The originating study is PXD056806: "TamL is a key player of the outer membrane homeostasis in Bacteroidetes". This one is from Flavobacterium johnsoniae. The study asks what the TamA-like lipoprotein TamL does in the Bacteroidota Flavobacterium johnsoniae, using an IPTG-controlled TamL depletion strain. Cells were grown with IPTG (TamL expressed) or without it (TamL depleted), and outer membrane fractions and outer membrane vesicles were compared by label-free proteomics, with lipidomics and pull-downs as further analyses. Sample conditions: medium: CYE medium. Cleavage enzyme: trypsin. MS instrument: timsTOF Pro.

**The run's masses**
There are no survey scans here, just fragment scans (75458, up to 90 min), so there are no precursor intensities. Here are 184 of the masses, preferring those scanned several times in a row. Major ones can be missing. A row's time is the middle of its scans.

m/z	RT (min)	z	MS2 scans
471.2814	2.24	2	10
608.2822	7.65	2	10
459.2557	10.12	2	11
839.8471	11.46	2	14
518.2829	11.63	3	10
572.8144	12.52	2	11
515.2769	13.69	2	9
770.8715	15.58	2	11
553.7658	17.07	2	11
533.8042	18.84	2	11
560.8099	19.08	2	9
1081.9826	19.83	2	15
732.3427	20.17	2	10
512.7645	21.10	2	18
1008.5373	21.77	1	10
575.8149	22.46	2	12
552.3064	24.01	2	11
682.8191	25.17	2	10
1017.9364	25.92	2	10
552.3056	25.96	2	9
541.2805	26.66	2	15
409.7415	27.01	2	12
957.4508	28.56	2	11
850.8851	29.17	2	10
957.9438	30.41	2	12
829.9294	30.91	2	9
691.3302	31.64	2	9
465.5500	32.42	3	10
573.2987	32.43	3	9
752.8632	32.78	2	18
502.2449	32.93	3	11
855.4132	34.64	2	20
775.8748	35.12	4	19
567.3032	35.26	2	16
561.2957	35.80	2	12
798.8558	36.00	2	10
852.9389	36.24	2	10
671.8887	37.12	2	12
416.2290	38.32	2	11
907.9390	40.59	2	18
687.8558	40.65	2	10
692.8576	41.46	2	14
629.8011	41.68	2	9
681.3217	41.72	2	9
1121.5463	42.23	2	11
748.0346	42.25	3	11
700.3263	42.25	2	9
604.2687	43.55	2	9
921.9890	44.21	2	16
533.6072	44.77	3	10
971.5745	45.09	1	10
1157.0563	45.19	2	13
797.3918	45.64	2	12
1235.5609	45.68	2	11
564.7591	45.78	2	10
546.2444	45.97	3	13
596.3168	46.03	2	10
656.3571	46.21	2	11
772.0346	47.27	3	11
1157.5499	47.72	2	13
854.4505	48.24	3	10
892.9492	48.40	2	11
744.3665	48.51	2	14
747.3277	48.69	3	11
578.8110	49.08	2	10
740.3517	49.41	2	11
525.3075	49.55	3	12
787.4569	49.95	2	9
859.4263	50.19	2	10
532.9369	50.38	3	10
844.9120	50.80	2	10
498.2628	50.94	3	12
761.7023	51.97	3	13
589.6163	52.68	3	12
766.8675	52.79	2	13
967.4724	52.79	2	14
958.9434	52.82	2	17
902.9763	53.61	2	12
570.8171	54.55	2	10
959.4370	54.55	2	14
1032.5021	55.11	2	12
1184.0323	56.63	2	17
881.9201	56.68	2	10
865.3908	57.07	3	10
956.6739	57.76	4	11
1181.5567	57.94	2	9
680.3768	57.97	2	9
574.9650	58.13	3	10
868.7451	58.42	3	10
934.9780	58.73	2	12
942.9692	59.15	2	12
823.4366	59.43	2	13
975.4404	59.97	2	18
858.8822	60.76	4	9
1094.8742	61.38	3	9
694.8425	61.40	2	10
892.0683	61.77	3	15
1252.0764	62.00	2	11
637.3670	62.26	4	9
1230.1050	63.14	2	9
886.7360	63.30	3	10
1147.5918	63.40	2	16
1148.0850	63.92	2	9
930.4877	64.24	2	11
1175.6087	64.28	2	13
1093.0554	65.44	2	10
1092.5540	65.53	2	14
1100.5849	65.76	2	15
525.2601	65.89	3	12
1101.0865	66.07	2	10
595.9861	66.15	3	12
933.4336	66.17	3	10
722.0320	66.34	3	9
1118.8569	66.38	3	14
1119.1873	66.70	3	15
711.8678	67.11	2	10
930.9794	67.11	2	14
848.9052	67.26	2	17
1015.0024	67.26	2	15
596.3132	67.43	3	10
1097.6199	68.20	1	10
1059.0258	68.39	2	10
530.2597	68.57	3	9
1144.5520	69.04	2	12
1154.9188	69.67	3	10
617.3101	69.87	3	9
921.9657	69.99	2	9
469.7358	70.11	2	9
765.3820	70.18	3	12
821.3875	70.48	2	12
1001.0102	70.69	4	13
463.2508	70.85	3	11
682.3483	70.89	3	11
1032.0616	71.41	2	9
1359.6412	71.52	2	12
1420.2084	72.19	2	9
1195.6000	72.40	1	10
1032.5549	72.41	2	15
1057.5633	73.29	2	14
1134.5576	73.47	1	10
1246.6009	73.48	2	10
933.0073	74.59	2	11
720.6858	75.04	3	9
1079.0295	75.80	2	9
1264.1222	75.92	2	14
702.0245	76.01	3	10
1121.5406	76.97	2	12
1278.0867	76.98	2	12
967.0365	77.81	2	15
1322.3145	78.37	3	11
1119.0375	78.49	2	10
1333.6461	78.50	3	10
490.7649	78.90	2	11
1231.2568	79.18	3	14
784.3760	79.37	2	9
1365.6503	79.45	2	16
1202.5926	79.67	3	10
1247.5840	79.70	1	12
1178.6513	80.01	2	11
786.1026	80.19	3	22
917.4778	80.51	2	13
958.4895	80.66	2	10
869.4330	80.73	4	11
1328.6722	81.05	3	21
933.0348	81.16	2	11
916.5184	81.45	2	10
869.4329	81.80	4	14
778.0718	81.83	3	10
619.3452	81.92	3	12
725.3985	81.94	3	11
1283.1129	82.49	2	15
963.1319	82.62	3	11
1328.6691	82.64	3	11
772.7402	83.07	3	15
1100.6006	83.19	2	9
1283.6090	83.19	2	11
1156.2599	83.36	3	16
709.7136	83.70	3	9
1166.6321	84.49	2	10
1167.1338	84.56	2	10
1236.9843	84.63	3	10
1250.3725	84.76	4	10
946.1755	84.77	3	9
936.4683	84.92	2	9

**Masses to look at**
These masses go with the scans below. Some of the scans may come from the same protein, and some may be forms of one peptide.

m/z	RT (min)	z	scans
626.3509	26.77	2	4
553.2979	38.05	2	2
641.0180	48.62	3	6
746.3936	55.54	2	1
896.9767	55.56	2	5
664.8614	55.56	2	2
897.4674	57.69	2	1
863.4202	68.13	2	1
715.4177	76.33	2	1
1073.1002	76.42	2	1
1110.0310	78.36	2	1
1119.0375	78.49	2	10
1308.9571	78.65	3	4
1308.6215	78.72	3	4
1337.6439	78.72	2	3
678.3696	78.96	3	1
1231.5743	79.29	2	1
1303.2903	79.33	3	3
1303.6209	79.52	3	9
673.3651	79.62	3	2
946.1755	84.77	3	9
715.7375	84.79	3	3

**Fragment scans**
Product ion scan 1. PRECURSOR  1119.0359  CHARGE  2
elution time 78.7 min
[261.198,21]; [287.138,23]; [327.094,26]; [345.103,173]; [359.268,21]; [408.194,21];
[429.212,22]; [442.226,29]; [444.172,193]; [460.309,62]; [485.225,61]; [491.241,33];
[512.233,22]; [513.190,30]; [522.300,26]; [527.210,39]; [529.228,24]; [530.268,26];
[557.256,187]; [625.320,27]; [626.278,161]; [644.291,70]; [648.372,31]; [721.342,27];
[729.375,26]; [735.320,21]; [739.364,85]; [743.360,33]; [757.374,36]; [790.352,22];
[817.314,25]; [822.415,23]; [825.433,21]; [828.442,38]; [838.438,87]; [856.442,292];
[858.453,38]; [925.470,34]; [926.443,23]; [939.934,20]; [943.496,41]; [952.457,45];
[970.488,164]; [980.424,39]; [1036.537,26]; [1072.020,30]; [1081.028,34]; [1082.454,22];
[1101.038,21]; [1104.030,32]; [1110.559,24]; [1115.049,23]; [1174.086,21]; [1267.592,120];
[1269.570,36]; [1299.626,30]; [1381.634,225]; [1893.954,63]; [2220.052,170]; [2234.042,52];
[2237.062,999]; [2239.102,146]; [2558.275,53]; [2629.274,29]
Peak assignments:
| m/z | ion |
|---|---|
| 359.268 | y3 +VLK |
| 460.309 | y4 +T |
| 648.372 | y6 +GM |
| 1267.592 | y11 |
| 1381.634 | y12 +N |
| 345.103 | b4 |
| 444.172 | b5 +V |
| 557.256 | b6 +I |
| 644.291 | b7 +S |
| 757.374 | b8 +L |
| 856.442 | b9 +V |
| 970.488 | b10 +N |
| 327.094 | b4-H2O |
| 626.278 | b7-H2O |
| 739.364 | b8-H2O |
| 838.438 | b9-H2O |
| 952.457 | b10-H2O |
| 729.375 | a8 |
| 828.442 | a9 |
| 2237.062 | parent |
Best candidate: DGGDVISLVNPDDYEGMTVLK
Estimated confidence: confident
Alternative assignments: -

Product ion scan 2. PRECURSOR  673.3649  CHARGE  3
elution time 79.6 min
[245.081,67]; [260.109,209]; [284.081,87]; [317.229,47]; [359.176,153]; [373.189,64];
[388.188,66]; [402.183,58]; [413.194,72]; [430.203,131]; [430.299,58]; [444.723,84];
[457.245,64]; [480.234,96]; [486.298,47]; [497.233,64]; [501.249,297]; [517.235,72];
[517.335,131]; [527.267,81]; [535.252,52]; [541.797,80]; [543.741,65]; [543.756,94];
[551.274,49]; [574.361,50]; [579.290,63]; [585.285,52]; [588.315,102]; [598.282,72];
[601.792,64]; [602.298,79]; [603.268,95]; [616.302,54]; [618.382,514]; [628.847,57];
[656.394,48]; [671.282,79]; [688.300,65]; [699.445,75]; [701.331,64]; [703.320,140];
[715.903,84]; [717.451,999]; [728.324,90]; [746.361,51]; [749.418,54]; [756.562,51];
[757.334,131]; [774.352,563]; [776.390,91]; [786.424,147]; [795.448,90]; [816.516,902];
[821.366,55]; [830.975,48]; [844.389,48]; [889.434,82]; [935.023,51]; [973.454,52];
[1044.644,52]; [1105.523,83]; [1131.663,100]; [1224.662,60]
Peak assignments:
| m/z | ion |
|---|---|
| 430.299 | y4 |
| 517.335 | y5 +S |
| 618.382 | y6 +T |
| 717.451 | y7 +V |
| 816.516 | y8 +V |
| 1044.644 | y10 +EV |
| 1131.663 | y11 +S |
| 715.903 | y14^2+ +N[+0.9840]AL |
| 260.109 | b2 +MQ |
| 359.176 | b3 +V |
| 430.203 | b4 +A |
| 501.249 | b5 +A |
| 703.320 | b7 +SN[+0.9840] |
| 774.352 | b8 +A |
| 699.445 | y7-H2O |
| 786.424 | y16-NH3^2+ |
| 935.023 | y19-H2O^2+ |
| 757.334 | b8-NH3 |
Best candidate: MQVAASN[+0.9840]ALSEVVVTSLGIK
Estimated confidence: confident
Alternative assignments: -

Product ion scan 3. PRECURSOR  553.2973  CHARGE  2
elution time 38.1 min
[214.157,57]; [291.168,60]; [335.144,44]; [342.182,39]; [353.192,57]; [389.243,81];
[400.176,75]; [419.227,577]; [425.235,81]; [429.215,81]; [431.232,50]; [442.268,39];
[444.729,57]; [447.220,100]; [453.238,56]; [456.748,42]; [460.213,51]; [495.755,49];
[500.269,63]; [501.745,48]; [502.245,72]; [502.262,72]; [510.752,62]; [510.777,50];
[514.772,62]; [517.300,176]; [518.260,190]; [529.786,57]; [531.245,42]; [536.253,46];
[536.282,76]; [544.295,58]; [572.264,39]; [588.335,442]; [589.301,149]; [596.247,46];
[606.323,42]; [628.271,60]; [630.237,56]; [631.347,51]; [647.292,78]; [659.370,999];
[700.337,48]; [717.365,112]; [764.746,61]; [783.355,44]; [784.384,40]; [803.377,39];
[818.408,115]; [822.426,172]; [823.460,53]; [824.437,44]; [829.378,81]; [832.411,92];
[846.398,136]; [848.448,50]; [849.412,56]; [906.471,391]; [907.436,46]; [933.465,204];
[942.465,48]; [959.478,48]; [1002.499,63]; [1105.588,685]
Peak assignments:
| m/z | ion |
|---|---|
| 389.243 | y3 +ELK |
| 517.300 | y4 +Q |
| 588.335 | y5 +A |
| 659.370 | y6 +A |
| 822.426 | y7 +Y |
| 453.238 | y8^2+ +T[-18.0106] |
| 447.220 | b4 |
| 518.260 | b5 +A |
| 589.301 | b6 +A |
| 717.365 | b7 +Q |
| 846.398 | b8 +E |
| 959.478 | b9 +L |
| 500.269 | y4-NH3 |
| 444.729 | y8-NH3^2+ |
| 429.215 | b4-H2O |
| 700.337 | b7-NH3 |
| 829.378 | b8-NH3 |
| 942.465 | b9-NH3 |
| 419.227 | a4 |
| 818.408 | a8 |
| 544.295 | parent-H2O^2+ |
| 1105.588 | parent |
Best candidate: SLT[-18.0106]YAAQELK
Estimated confidence: likely
Alternative assignments: S[-18.0106]LTYAAQELK - unlikely
These differ only in where the modification sits.

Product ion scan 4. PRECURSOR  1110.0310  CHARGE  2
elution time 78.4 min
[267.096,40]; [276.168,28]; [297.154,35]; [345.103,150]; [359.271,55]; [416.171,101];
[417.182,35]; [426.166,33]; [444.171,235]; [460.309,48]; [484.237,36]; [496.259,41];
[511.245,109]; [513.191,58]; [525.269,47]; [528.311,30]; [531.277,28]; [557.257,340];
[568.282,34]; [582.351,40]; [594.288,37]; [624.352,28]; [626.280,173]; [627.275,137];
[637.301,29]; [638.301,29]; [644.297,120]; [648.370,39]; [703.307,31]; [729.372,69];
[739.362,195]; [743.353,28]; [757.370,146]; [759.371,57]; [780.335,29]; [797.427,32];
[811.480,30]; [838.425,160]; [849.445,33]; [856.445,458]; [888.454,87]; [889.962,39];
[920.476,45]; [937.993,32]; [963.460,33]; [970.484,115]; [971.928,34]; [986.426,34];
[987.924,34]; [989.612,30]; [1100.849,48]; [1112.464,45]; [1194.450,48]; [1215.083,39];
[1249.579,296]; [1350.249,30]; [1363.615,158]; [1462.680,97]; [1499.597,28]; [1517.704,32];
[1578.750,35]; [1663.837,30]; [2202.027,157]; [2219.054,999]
Peak assignments:
| m/z | ion |
|---|---|
| 359.271 | y3 +VLK |
| 460.309 | y4 +T |
| 648.370 | y6 +GM |
| 1249.579 | y11 |
| 1363.615 | y12 +N |
| 1462.680 | y13 +V |
| 888.454 | y16^2+ +ISL |
| 937.993 | y17^2+ +V |
| 345.103 | b4 |
| 444.171 | b5 +V |
| 557.257 | b6 +I |
| 644.297 | b7 +S |
| 757.370 | b8 +L |
| 856.445 | b9 +V |
| 970.484 | b10 +N |
| 426.166 | b5-H2O |
| 626.280 | b7-H2O |
| 739.362 | b8-H2O |
| 838.425 | b9-H2O |
| 729.372 | a8 |
| 2219.054 | parent |
Best candidate: DGGDVISLVNPD[-18.0106]DYEGMTVLK
Estimated confidence: unlikely
Alternative assignments: DGGDVISLVNPDD[-18.0106]YEGMTVLK - unlikely; DGGDVISLVNPDDYE[-18.0106]GMTVLK - unlikely
These differ only in where the modification sits.

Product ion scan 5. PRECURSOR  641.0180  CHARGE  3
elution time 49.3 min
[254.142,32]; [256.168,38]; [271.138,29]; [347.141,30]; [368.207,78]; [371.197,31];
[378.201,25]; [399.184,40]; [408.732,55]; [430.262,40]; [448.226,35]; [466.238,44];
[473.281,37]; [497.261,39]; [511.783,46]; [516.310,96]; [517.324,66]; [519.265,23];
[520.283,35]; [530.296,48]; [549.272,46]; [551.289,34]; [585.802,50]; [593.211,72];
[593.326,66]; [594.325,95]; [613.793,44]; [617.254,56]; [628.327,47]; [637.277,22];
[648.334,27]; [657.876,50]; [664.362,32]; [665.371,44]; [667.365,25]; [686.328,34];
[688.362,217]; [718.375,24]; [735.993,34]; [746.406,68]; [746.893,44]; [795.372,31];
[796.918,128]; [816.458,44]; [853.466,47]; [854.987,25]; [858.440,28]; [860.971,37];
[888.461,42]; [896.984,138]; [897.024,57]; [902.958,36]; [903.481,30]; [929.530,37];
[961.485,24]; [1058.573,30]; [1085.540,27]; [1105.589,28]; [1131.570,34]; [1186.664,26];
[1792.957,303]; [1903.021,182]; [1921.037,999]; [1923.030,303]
Peak assignments:
| m/z | ion |
|---|---|
| 516.310 | y4 |
| 688.362 | y6 +GD |
| 816.458 | y7 +K |
| 408.732 | y7^2+ |
| 929.530 | y8 +L |
| 1058.573 | y9 +E |
| 1186.664 | y10 +Q |
| 746.406 | y13^2+ +YAA |
| 796.918 | y14^2+ +T |
| 853.466 | y15^2+ +L |
| 1792.957 | y16 +S |
| 896.984 | y16^2+ |
| 430.262 | b4 |
| 593.326 | b5 +Y |
| 664.362 | b6 +A |
| 368.207 | b7^2+ +A |
| 1105.589 | b10 +QEL |
| 888.461 | y16-NH3^2+ |
| 718.375 | b7-NH3 |
| 1921.037 | parent |
| 271.138 | internal-AAQ |
| 378.201 | internal-LTY |
Best candidate: KSLTYAAQELKGDELVR
Estimated confidence: confident
Alternative assignments: -

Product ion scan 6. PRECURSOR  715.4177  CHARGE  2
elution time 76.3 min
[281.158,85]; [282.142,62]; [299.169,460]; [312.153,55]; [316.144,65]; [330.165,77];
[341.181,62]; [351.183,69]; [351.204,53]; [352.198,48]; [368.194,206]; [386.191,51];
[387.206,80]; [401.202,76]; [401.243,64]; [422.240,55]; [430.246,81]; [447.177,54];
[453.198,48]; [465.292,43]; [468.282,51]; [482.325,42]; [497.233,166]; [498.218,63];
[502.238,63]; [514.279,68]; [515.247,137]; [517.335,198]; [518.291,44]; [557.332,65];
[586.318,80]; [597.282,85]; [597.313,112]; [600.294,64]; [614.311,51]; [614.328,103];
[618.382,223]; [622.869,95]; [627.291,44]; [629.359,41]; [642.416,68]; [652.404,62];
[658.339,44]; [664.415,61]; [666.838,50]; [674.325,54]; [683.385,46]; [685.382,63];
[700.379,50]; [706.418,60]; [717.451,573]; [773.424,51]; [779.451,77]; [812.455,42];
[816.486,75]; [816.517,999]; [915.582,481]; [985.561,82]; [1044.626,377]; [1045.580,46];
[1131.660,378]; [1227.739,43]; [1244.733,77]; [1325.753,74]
Relative to scan 2, the neutral mass is about 588.25 Da lighter. Shared peaks include that scan's y5, y6, y7, y8, y10 and y11.
Peak assignments:
| m/z | ion |
|---|---|
| 517.335 | y5 |
| 618.382 | y6 +T |
| 717.451 | y7 +V |
| 816.517 | y8 +V |
| 915.582 | y9 +V |
| 1044.626 | y10 +E |
| 1131.660 | y11 +S |
| 1244.733 | y12 +L |
| 622.869 | y12^2+ |
| 299.169 | b3 +NAL |
| 515.247 | b5 +SE |
| 614.311 | b6 +V |
| 812.455 | b8 +VV |
| 557.332 | y11-H2O^2+ |
| 1227.739 | y12-NH3 |
| 281.158 | b3-H2O |
| 282.142 | b3-NH3 |
| 368.194 | b4-H2O |
| 497.233 | b5-H2O |
| 498.218 | b5-NH3 |
| 597.282 | b6-NH3 |
| 586.318 | a6 |
| 706.418 | parent-H2O^2+ |
| 312.153 | internal-LSE-H2O |
| 330.165 | internal-LSE |
| 401.202 | internal-ALSE |
Best candidate: NALSEVVVTSLGIK
Estimated confidence: confident
Alternative assignments: -

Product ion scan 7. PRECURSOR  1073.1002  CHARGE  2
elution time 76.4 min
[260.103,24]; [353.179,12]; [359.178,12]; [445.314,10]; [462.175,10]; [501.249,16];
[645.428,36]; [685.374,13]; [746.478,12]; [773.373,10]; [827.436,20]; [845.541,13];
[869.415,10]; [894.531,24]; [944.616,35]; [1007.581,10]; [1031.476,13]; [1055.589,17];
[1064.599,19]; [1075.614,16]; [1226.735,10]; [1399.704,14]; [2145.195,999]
Against scan 2, the neutral mass is about 127.11 Da heavier. Shared peaks include that scan's b2, b3 and b5.
Peak assignments:
| m/z | ion |
|---|---|
| 445.314 | y4 |
| 645.428 | y6 +SL |
| 746.478 | y7 +T |
| 845.541 | y8 +V |
| 944.616 | y9 +V |
| 1007.581 | y20^2+ |
| 260.103 | b2 +MQ |
| 359.178 | b3 +V |
| 501.249 | b5 +AA |
| 869.415 | b9-NH3 |
| 1064.599 | parent-NH3^2+ |
| 2145.195 | parent |
Best candidate: MQVAASNALSEVVVTSLGIKK
Estimated confidence: confident
Alternative assignments: -

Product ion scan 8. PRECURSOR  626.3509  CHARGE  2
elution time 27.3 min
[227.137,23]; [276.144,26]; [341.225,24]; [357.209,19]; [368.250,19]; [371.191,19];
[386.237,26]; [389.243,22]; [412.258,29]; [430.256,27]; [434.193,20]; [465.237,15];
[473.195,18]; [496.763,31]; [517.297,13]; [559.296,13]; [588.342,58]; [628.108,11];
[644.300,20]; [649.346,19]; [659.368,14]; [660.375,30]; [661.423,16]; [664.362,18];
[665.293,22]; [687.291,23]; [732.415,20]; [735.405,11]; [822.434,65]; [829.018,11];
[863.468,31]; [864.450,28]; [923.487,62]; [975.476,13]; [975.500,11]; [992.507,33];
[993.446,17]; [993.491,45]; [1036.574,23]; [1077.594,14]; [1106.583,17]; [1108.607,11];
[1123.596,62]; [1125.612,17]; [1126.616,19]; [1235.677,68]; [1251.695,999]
Peak assignments:
| m/z | ion |
|---|---|
| 389.243 | y3 +ELK |
| 517.297 | y4 +Q |
| 588.342 | y5 +A |
| 659.368 | y6 +A |
| 822.434 | y7 +Y |
| 923.487 | y8 +T |
| 1036.574 | y9 +L |
| 1123.596 | y10 +S |
| 664.362 | b6 |
| 735.405 | b7 +A |
| 863.468 | b8 +Q |
| 992.507 | b9 +E |
| 496.763 | b9^2+ |
| 1106.583 | y10-NH3 |
| 412.258 | b4-H2O |
| 975.476 | b9-NH3 |
| 1251.695 | parent |
| 371.191 | internal-QEL |
| 465.237 | internal-SLTY |
Best candidate: KSLTYAAQELK
Estimated confidence: confident
Alternative assignments: -

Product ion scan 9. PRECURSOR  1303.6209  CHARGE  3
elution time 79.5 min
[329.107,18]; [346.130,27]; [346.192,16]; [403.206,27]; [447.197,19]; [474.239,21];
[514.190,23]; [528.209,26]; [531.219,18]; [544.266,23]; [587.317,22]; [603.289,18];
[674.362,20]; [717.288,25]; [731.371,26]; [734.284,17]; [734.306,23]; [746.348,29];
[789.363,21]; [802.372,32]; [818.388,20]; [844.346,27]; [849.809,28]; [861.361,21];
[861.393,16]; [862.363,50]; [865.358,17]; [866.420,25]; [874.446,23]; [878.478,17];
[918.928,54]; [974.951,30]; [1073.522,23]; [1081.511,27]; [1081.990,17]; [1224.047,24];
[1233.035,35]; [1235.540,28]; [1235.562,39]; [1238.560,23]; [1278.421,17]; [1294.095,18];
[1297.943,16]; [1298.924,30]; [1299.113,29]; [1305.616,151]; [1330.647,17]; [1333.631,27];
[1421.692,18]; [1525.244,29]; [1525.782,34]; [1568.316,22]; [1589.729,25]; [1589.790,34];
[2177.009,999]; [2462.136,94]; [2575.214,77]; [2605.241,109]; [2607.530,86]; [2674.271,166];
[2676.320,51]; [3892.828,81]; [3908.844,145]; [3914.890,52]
Peak assignments:
| m/z | ion |
|---|---|
| 403.206 | y4 |
| 474.239 | y5 +A |
| 587.317 | y6 +L |
| 674.362 | y7 +S |
| 731.371 | y8 +G |
| 1305.616 | y13 |
| 789.363 | y16^2+ +SGQ |
| 861.393 | y18^2+ +SG |
| 974.951 | y20^2+ +LN |
| 2177.009 | y22 +PM |
| 2462.136 | y25 +DGI |
| 2575.214 | y26 +I |
| 2674.271 | y27 +V |
| 346.130 | b4 |
| 734.306 | b8 |
| 862.363 | b9 +Q |
| 1235.562 | b12 +PLY |
| 329.107 | b4-NH3 |
| 844.346 | b9-H2O |
| 1297.943 | parent-NH3^3+ |
| 3908.844 | parent |
Best candidate: GNSSVSN[+0.9840]SQPLYVIDGIPMLNSGSGQPNDTFGSLAGGNR
Estimated confidence: possible
Alternative assignments: GN[+0.9840]SSVSNSQPLYVIDGIPMLNSGSGQPNDTFGSLAGGNR - unlikely; GNSSVSNSQPLYVIDGIPMLNSGSGQPNDTFGSLAGGNR at M+1 - unlikely

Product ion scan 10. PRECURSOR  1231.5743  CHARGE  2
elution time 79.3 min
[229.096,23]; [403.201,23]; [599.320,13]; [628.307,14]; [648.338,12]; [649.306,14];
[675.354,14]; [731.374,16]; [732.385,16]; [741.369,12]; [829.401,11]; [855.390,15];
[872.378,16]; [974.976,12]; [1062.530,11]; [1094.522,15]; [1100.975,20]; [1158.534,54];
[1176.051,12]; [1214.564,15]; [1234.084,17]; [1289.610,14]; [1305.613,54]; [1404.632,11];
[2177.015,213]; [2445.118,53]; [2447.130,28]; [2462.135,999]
Peak assignments:
| m/z | ion |
|---|---|
| 403.201 | y4 |
| 731.374 | y8 |
| 1094.522 | y11 +DTF |
| 1305.613 | y13 +PN |
| 974.976 | y20^2+ |
| 2177.015 | y22 +PM |
| 741.369 | b7 |
| 2462.135 | parent |
Best candidate: DGIPMLNSGSGQPNDTFGSLAGGNR
Estimated confidence: probable
Alternative assignments: -

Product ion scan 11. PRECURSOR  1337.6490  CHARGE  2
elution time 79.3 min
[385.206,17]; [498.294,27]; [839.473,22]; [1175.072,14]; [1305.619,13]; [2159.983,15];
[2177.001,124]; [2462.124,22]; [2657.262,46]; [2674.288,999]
Peak assignments:
| m/z | ion |
|---|---|
| 1305.619 | y13 |
| 2177.001 | y22 |
| 2462.124 | y25 +DGI |
| 385.206 | b4 |
| 498.294 | b5 +I |
| 839.473 | b8 +PML |
| 2159.983 | y22-NH3 |
| 2674.288 | parent |
Best candidate: VIDGIPMLNSGSGQPNDTFGSLAGGNR
Estimated confidence: possible
Alternative assignments: -

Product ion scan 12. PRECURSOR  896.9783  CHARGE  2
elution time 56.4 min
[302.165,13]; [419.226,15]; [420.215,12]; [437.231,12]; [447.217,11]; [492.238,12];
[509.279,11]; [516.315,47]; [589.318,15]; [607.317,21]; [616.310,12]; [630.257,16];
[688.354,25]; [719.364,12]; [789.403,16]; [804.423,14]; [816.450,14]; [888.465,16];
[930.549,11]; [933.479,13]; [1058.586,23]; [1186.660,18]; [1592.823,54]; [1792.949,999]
Compared with scan 5, the neutral mass is about 128.09 Da lighter. Recurring here: that scan's y4, y6, y7, y9 and y10.
Peak assignments:
| m/z | ion |
|---|---|
| 516.315 | y4 |
| 688.354 | y6 +GD |
| 816.450 | y7 +K |
| 1058.586 | y9 +EL |
| 1186.660 | y10 +Q |
| 1592.823 | y14 |
| 607.317 | b6 |
| 447.217 | b4-H2O |
| 888.465 | parent-NH3^2+ |
| 1792.949 | parent |
Best candidate: SLTYAAQELKGDELVR
Estimated confidence: probable
Alternative assignments: -

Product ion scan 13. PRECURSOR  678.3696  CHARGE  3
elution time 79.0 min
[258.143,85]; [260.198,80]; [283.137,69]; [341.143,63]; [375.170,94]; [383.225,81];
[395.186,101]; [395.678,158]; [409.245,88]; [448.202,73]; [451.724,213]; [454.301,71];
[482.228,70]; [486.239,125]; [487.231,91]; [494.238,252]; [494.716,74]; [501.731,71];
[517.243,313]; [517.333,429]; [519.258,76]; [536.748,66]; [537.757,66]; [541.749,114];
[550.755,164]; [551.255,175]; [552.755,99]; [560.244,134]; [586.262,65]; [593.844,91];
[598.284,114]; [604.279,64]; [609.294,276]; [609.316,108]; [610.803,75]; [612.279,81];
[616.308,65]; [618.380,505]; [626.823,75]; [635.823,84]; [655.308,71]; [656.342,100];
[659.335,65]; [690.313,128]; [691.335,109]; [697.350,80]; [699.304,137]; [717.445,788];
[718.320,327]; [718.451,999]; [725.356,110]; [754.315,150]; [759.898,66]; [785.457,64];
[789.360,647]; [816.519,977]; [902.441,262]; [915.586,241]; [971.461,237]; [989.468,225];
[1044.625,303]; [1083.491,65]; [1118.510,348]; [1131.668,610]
Against scan 2, the neutral mass is about 15.01 Da heavier. The peaks in common include scan 2's y5, y6, y7, y8, y10 and y11. Shifted by that mass: that scan's b7 to 718.320, b8 to 789.360.
Peak assignments:
| m/z | ion |
|---|---|
| 260.198 | y2 +IK |
| 517.333 | y5 +SLG |
| 618.380 | y6 +T |
| 717.445 | y7 +V |
| 816.519 | y8 +V |
| 915.586 | y9 +V |
| 1044.625 | y10 +E |
| 1131.668 | y11 +S |
| 375.170 | b3 +M[+15.9949]QV |
| 517.243 | b5 +AA |
| 604.279 | b6 +S |
| 718.320 | b7 +N |
| 789.360 | b8 +A |
| 902.441 | b9 +L |
| 989.468 | b10 +S |
| 1118.510 | b11 +E |
| 785.457 | y16-H2O^2+ |
| 586.262 | b6-H2O |
| 725.356 | b8-CH4SO |
| 971.461 | b10-H2O |
| 258.143 | internal-SLG |
Best candidate: M[+15.9949]QVAASNALSEVVVTSLGIK
Estimated confidence: confident
Alternative assignments: -

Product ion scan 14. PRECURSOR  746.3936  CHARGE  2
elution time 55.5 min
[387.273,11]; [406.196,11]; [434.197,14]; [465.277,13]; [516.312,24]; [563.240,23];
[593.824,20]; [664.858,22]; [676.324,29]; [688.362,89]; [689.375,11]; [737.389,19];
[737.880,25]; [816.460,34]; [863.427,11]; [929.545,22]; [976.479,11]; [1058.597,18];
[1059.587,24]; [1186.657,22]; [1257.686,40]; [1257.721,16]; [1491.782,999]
Compared with scan 12, this peptide measures about 301.17 Da lighter. Recurring here: scan 12's y4, y6, y7, y9 and y10.
Peak assignments:
| m/z | ion |
|---|---|
| 387.273 | y3 +LVR |
| 516.312 | y4 +E |
| 688.362 | y6 +GD |
| 816.460 | y7 +K |
| 929.545 | y8 +L |
| 465.277 | y8^2+ |
| 1058.597 | y9 +E |
| 1186.657 | y10 +Q |
| 593.824 | y10^2+ |
| 1257.686 | y11 +A |
| 664.858 | y12^2+ +A |
| 434.197 | b4 |
| 563.240 | b5 +E |
| 676.324 | b6 +L |
| 976.479 | b9 +KGD |
| 737.389 | parent-H2O^2+ |
| 737.880 | parent-NH3^2+ |
| 1491.782 | parent |
Best candidate: YAAQELKGDELVR
Estimated confidence: confident
Alternative assignments: -

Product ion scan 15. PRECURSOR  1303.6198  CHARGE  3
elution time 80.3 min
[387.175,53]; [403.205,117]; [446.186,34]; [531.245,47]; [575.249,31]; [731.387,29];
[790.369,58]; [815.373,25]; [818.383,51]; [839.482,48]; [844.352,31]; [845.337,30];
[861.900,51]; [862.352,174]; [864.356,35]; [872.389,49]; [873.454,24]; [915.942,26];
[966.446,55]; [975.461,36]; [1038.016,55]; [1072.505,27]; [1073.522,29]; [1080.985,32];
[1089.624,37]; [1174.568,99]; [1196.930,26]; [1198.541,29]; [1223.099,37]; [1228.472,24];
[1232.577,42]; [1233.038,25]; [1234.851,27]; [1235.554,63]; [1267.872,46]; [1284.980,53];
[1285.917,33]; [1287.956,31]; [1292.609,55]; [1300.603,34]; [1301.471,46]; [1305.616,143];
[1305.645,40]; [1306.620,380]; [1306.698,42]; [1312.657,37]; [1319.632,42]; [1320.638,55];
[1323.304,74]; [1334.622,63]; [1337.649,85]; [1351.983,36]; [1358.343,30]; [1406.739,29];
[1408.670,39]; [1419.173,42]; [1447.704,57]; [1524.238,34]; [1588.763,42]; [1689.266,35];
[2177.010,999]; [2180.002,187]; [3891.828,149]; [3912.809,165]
Against scan 10, the neutral mass is about 1446.70 Da heavier. Shared peaks include that scan's y4, y8, y13 and y22.
Peak assignments:
| m/z | ion |
|---|---|
| 403.205 | y4 |
| 731.387 | y8 |
| 1305.616 | y13 |
| 2177.010 | y22 |
| 1337.649 | y27^2+ |
| 1419.173 | y28^2+ +Y |
| 1524.238 | y30^2+ +PL |
| 446.186 | b5 |
| 862.352 | b9 |
| 1235.554 | b12 +PLY |
| 1334.622 | b13 +V |
| 1447.704 | b14 +I |
| 966.446 | y20-NH3^2+ |
| 844.352 | b9-H2O |
| 845.337 | b9-NH3 |
| 1306.620 | a13 |
| 575.249 | internal-PNDTF |
Best candidate: GN[+0.9840]SSVSNSQPLYVIDGIPMLNSGSGQPNDTFGSLAGGNR
Estimated confidence: likely
Alternative assignments: GNSSVSNSQ[+0.9840]PLYVIDGIPMLNSGSGQPNDTFGSLAGGNR - unlikely; GNSSVSN[+0.9840]SQPLYVIDGIPMLNSGSGQPNDTFGSLAGGNR - unlikely
These differ only in where the modification sits.

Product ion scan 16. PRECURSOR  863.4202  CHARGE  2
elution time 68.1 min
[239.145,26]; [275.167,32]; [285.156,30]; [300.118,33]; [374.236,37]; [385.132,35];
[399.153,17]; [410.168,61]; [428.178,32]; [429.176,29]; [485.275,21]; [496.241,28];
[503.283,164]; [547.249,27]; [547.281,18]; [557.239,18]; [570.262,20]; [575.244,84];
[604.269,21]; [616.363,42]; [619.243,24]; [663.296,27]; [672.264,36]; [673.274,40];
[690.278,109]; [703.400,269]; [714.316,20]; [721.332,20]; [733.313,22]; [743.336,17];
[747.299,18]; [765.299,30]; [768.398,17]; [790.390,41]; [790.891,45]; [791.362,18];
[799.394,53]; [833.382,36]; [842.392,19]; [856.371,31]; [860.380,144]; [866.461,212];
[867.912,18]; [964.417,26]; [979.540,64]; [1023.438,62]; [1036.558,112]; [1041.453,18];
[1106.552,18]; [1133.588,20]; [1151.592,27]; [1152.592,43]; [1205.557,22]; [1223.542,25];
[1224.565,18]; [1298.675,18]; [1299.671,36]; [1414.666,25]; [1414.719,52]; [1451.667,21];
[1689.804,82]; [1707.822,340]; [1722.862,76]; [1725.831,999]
Peak assignments:
| m/z | ion |
|---|---|
| 275.167 | y2 +QK |
| 374.236 | y3 +V |
| 503.283 | y4 +E |
| 616.363 | y5 +I |
| 703.400 | y6 +S |
| 866.461 | y7 +Y |
| 979.540 | y8 +L |
| 1036.558 | y9 +G |
| 1151.592 | y10 +D |
| 1298.675 | y11 +F |
| 799.394 | y14^2+ +T[-18.0106]TD |
| 428.178 | b5 |
| 575.244 | b6 +F |
| 690.278 | b7 +D |
| 747.299 | b8 +G |
| 860.380 | b9 +L |
| 1023.438 | b10 +Y |
| 1223.542 | b12 +SI |
| 1451.667 | b14 +EV |
| 485.275 | y4-H2O |
| 1133.588 | y10-H2O |
| 790.390 | y14-H2O^2+ |
| 790.891 | y14-NH3^2+ |
| 410.168 | b5-H2O |
| 557.239 | b6-H2O |
| 672.264 | b7-H2O |
| 1205.557 | b12-H2O |
| 547.249 | a6 |
| 1725.831 | parent |
| 300.118 | internal-T[-18.0106]TD |
Best candidate: GAT[-18.0106]TDFDGLYSIEVQK
Estimated confidence: unlikely
Alternative assignments: GATT[-18.0106]DFDGLYSIEVQK - unlikely; GATTD[-18.0106]FDGLYSIEVQK - unlikely
These differ only in where the modification sits.

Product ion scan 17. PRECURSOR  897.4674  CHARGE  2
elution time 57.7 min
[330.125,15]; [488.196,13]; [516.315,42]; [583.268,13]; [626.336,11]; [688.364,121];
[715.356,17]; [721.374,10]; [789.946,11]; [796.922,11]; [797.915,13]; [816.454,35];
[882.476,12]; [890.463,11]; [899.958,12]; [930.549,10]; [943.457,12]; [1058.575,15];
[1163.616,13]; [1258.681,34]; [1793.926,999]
Relative to scan 12, this peptide measures about 0.98 Da heavier. Shared peaks include that scan's y4, y6, y7 and y9.
Peak assignments:
| m/z | ion |
|---|---|
| 516.315 | y4 |
| 688.364 | y6 +GD |
| 816.454 | y7 +K |
| 1058.575 | y9 +EL |
| 1258.681 | y11 +AQ[+0.9840] |
| 1163.616 | b11 |
| 1793.926 | parent |
Best candidate: SLTYAAQ[+0.9840]ELKGDELVR
Estimated confidence: likely
Alternative assignments: SLTYAAQELKGDELVR at M+1 - unlikely
A deamidated peptide is hard to tell from a heavier isotope of the unmodified one.

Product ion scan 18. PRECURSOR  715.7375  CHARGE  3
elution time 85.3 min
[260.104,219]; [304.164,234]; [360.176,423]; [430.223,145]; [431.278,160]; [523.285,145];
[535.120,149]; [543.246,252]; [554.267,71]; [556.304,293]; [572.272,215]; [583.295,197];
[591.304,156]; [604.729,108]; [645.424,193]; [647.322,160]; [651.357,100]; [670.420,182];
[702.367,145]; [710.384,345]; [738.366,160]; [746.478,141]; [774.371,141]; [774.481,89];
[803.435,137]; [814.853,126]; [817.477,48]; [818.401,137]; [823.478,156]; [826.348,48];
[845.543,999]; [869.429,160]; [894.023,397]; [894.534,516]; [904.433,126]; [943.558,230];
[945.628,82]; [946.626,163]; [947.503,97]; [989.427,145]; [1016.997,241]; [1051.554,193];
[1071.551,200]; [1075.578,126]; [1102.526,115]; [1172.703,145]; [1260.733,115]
The same neutral mass as scan 7, in a different charge state, but 9 min later. The peaks in common include scan 7's b2, y6, y7 and y8.
Peak assignments:
| m/z | ion |
|---|---|
| 645.424 | y6 |
| 746.478 | y7 +T |
| 845.543 | y8 +V |
| 1172.703 | y11 +EVV |
| 894.023 | y18^2+ |
| 943.558 | y19^2+ +V |
| 260.104 | b2 +MQ |
| 1102.526 | b11 |
| 869.429 | b9-NH3 |
Best candidate: MQVAASNALSEVVVTSLGIKK
Estimated confidence: probable
Alternative assignments: -

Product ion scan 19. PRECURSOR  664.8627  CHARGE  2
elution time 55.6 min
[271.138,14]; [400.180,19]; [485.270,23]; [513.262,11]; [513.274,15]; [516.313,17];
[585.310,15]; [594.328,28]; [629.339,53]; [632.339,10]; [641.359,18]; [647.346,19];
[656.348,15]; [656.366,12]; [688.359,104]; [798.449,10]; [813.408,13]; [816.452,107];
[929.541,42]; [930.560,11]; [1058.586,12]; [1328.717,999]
Compared with scan 14, the neutral mass is about 163.06 Da lighter. Recurring here: scan 14's y4, y6, y7, y8 and y9. Moved by the same mass: scan 14's b4 to 271.138 (b3 here), b5 to 400.180 (b4 here), b6 to 513.262 (b5 here), b9 to 813.408 (b8 here).
Peak assignments:
| m/z | ion |
|---|---|
| 516.313 | y4 |
| 688.359 | y6 +GD |
| 816.452 | y7 +K |
| 929.541 | y8 +L |
| 1058.586 | y9 +E |
| 629.339 | y11^2+ +AQ |
| 271.138 | b3 +AAQ |
| 400.180 | b4 +E |
| 513.262 | b5 +L |
| 641.359 | b6 +K |
| 813.408 | b8 +GD |
| 798.449 | y7-H2O |
| 585.310 | y10-NH3^2+ |
| 485.270 | a5 |
| 656.348 | parent-NH3^2+ |
| 1328.717 | parent |
Best candidate: AAQELKGDELVR
Estimated confidence: confident
Alternative assignments: -

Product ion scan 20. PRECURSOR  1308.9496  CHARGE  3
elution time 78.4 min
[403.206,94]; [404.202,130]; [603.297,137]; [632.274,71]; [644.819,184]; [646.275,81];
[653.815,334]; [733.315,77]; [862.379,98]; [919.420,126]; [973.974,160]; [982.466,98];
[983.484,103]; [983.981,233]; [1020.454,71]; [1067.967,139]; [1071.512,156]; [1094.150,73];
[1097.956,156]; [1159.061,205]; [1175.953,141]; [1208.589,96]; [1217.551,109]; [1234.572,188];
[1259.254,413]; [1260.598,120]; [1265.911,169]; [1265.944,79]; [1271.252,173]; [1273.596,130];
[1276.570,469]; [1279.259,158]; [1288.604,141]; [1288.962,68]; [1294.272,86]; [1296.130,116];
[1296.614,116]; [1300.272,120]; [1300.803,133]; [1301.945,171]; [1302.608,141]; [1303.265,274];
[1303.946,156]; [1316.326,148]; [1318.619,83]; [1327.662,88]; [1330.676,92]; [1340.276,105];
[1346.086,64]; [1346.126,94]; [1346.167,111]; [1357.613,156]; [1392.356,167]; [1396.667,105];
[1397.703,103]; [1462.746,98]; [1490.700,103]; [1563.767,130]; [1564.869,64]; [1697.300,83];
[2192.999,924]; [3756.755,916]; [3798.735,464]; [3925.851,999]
Peak assignments:
| m/z | ion |
|---|---|
| 403.206 | y4 |
| 1208.589 | y12 |
| 1490.700 | y15 +GQP |
| 1296.614 | y26^2+ |
| 1346.126 | y27^2+ +V |
| 1697.300 | y33^2+ |
| 646.275 | b7 |
| 733.315 | b8 +S |
| 1071.512 | b11 +QPL |
| 1234.572 | b12 +Y |
| 1288.604 | y13-NH3 |
| 1217.551 | b12-NH3 |
| 1303.265 | parent-NH3^3+ |
Best candidate: GNSSVSNSQPLYVIDGIPM[+15.9949]LN[+0.9840]SGSGQPNDTFGSLAGGNR
Estimated confidence: unlikely
Alternative assignments: GNSSVSNSQPLYVIDGIPM[+15.9949]LNSGSGQPNDTFGSLAGGNR at M+1 - unlikely

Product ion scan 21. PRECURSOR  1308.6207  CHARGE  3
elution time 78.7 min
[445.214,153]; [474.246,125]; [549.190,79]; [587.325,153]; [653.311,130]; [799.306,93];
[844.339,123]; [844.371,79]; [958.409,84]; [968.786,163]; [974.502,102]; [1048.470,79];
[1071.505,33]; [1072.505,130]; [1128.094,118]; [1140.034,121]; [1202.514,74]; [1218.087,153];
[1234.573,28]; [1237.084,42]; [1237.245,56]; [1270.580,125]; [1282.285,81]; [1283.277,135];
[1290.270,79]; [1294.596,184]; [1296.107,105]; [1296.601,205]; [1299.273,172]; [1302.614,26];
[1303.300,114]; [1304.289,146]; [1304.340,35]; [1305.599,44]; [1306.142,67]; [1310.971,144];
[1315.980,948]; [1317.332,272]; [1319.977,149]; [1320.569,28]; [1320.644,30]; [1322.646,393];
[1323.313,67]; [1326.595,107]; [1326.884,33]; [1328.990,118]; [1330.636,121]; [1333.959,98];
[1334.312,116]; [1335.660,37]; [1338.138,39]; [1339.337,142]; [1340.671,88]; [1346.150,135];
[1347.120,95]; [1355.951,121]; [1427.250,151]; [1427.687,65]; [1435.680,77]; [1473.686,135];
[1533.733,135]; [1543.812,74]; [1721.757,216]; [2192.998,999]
Peak assignments:
| m/z | ion |
|---|---|
| 474.246 | y5 |
| 587.325 | y6 +L |
| 1305.599 | y13 |
| 653.311 | y13^2+ |
| 1721.757 | y18 |
| 1048.470 | y21^2+ +M[+15.9949]LN |
| 2192.998 | y22 +P |
| 1296.107 | y26^2+ |
| 958.409 | b10 |
| 1071.505 | b11 +L |
| 1234.573 | b12 +Y |
| 1473.686 | y15-NH3 |
| 844.339 | b9-NH3 |
| 1302.614 | parent-H2O^3+ |
| 1296.601 | y26^2+ iso1 |
Best candidate: GNSSVSNSQPLYVIDGIPM[+15.9949]LNSGSGQPNDTFGSLAGGNR
Estimated confidence: probable
Alternative assignments: -

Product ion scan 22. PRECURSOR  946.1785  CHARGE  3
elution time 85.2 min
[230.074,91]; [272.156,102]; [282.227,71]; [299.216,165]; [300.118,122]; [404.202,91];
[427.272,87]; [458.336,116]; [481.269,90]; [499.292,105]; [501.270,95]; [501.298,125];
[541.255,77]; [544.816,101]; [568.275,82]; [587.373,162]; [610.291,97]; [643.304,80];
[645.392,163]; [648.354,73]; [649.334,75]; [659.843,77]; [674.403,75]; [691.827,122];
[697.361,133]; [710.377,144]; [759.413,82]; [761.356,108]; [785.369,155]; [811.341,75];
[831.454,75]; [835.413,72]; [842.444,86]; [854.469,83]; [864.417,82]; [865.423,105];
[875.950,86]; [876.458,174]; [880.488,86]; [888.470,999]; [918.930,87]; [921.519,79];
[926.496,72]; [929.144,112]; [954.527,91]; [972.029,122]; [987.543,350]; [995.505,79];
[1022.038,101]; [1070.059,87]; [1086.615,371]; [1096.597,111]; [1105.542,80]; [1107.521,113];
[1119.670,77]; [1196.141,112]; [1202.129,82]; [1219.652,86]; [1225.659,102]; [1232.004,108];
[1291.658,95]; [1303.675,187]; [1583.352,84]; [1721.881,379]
Peak assignments:
| m/z | ion |
|---|---|
| 645.392 | y6 |
| 831.454 | y8 +DA |
| 888.470 | y9 +G |
| 987.543 | y10 +V |
| 1086.615 | y11 +V |
| 921.519 | y18^2+ |
| 499.292 | b5 |
| 995.505 | b9 |
| 481.269 | b5-H2O |
Best candidate: GQTLVFSYVGLETQNIVVGDAATINVK
Estimated confidence: probable
Alternative assignments: -

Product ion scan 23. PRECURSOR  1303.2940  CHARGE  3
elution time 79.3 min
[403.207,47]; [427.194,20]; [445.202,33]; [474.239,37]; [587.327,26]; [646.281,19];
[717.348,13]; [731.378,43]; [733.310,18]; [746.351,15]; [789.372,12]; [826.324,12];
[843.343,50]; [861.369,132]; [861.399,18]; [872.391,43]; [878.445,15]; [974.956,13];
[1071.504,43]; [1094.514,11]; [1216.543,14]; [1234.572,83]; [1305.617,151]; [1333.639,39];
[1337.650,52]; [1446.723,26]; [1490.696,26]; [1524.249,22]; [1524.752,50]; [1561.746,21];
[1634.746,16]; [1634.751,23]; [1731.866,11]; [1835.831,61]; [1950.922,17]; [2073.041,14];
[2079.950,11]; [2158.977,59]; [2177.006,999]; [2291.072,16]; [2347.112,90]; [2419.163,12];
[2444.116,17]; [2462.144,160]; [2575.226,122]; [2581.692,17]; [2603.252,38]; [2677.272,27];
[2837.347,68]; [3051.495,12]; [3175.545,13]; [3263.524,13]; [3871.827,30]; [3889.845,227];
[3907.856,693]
Compared with scan 21, this peptide measures about 15.98 Da lighter. Recurring here: scan 21's b11, b12, y5, y6 and y13. Shifted by that mass: that scan's y22 to 2177.006.
Peak assignments:
| m/z | ion |
|---|---|
| 403.207 | y4 |
| 474.239 | y5 +A |
| 587.327 | y6 +L |
| 731.378 | y8 +GS |
| 878.445 | y9 +F |
| 1094.514 | y11 +DT |
| 1305.617 | y13 +PN |
| 717.348 | y14^2+ +Q |
| 1490.696 | y15 +G |
| 789.372 | y16^2+ +S |
| 1634.751 | y17 +G |
| 861.399 | y18^2+ +S |
| 1835.831 | y19 +N |
| 974.956 | y20^2+ +L |
| 2079.950 | y21 +M |
| 2177.006 | y22 +P |
| 2347.112 | y24 +GI |
| 2462.144 | y25 +D |
| 2575.226 | y26 +I |
| 1337.650 | y27^2+ +V |
| 2837.347 | y28 +Y |
| 1524.249 | y30^2+ +PL |
| 3175.545 | y31 +Q |
| 445.202 | b5 |
| 646.281 | b7 +SN |
| 733.310 | b8 +S |
| 861.369 | b9 +Q |
| 1071.504 | b11 +PL |
| 1234.572 | b12 +Y |
| 1333.639 | b13 +V |
| 1446.723 | b14 +I |
| 1561.746 | b15 +D |
| 1731.866 | b17 +GI |
| 2073.041 | b20 +PML |
| 2603.252 | b26 |
| 2158.977 | y22-H2O |
| 2444.116 | y25-H2O |
| 427.194 | b5-H2O |
| 1216.543 | b12-H2O |
| 3907.856 | parent |
| 1524.752 | y30^2+ iso1 |
Best candidate: GNSSVSNSQPLYVIDGIPMLNSGSGQPNDTFGSLAGGNR
Estimated confidence: confident
Alternative assignments: -

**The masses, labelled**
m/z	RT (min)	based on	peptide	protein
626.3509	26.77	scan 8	KSLTYAAQELK	SusC-like TonB-dependent receptor (A5FB67)
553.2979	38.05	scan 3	SLT[-18.0106]YAAQELK (site uncertain)	SusC-like TonB-dependent receptor (A5FB67)
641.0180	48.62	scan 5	KSLTYAAQELKGDELVR	SusC-like TonB-dependent receptor (A5FB67)
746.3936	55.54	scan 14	YAAQELKGDELVR	SusC-like TonB-dependent receptor (A5FB67)
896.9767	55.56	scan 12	SLTYAAQELKGDELVR	SusC-like TonB-dependent receptor (A5FB67)
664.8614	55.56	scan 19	AAQELKGDELVR	SusC-like TonB-dependent receptor (A5FB67)
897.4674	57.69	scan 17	SLTYAAQ[+0.9840]ELKGDELVR (uncertain)	SusC-like TonB-dependent receptor (A5FB67), if the peptide is right
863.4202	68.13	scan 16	GAT[-18.0106]TDFDGLYSIEVQK (site uncertain)	SusC-like TonB-dependent receptor (A5FB67)
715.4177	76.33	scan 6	NALSEVVVTSLGIK	SusC-like TonB-dependent receptor (A5FB67)
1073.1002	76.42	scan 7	MQVAASNALSEVVVTSLGIKK	SusC-like TonB-dependent receptor (A5FB67)
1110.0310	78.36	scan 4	DGGDVISLVNPD[-18.0106]DYEGMTVLK (site uncertain)	SusC-like TonB-dependent receptor (A5FB67)
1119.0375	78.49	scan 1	DGGDVISLVNPDDYEGMTVLK	SusC-like TonB-dependent receptor (A5FB67)
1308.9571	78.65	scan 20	GNSSVSNSQPLYVIDGIPM[+15.9949]LN[+0.9840]SGSGQPNDTFGSLAGGNR (only a guess)	SusC-like TonB-dependent receptor (A5FB67), if the peptide is right
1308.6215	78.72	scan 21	GNSSVSNSQPLYVIDGIPM[+15.9949]LNSGSGQPNDTFGSLAGGNR	SusC-like TonB-dependent receptor (A5FB67)
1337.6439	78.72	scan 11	VIDGIPMLNSGSGQPNDTFGSLAGGNR (uncertain)	SusC-like TonB-dependent receptor (A5FB67), if the peptide is right
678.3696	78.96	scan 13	M[+15.9949]QVAASNALSEVVVTSLGIK	SusC-like TonB-dependent receptor (A5FB67)
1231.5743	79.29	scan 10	DGIPMLNSGSGQPNDTFGSLAGGNR	SusC-like TonB-dependent receptor (A5FB67)
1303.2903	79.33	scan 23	GNSSVSNSQPLYVIDGIPMLNSGSGQPNDTFGSLAGGNR	SusC-like TonB-dependent receptor (A5FB67)
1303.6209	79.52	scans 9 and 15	GN[+0.9840]SSVSNSQPLYVIDGIPMLNSGSGQPNDTFGSLAGGNR (site uncertain)	SusC-like TonB-dependent receptor (A5FB67)
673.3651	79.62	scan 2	MQVAASN[+0.9840]ALSEVVVTSLGIK	SusC-like TonB-dependent receptor (A5FB67)
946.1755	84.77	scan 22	GQTLVFSYVGLETQNIVVGDAATINVK	SusC-like TonB-dependent receptor (A5FB67)
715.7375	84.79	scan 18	MQVAASNALSEVVVTSLGIKK	SusC-like TonB-dependent receptor (A5FB67)

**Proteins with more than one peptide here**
- Scans 1, 2, 3, 4, 5, 6, 7, 8, 9, 10, 12, 13, 14, 15, 16, 18, 19, 21, 22 and 23: 14 peptides of SusC-like TonB-dependent receptor (Fjoh_4559, A5FB67). These scans cover residues 49-112, 115-131 and 167-226 of its 1010 residues. Scans 11, 17 and 20 may belong here too.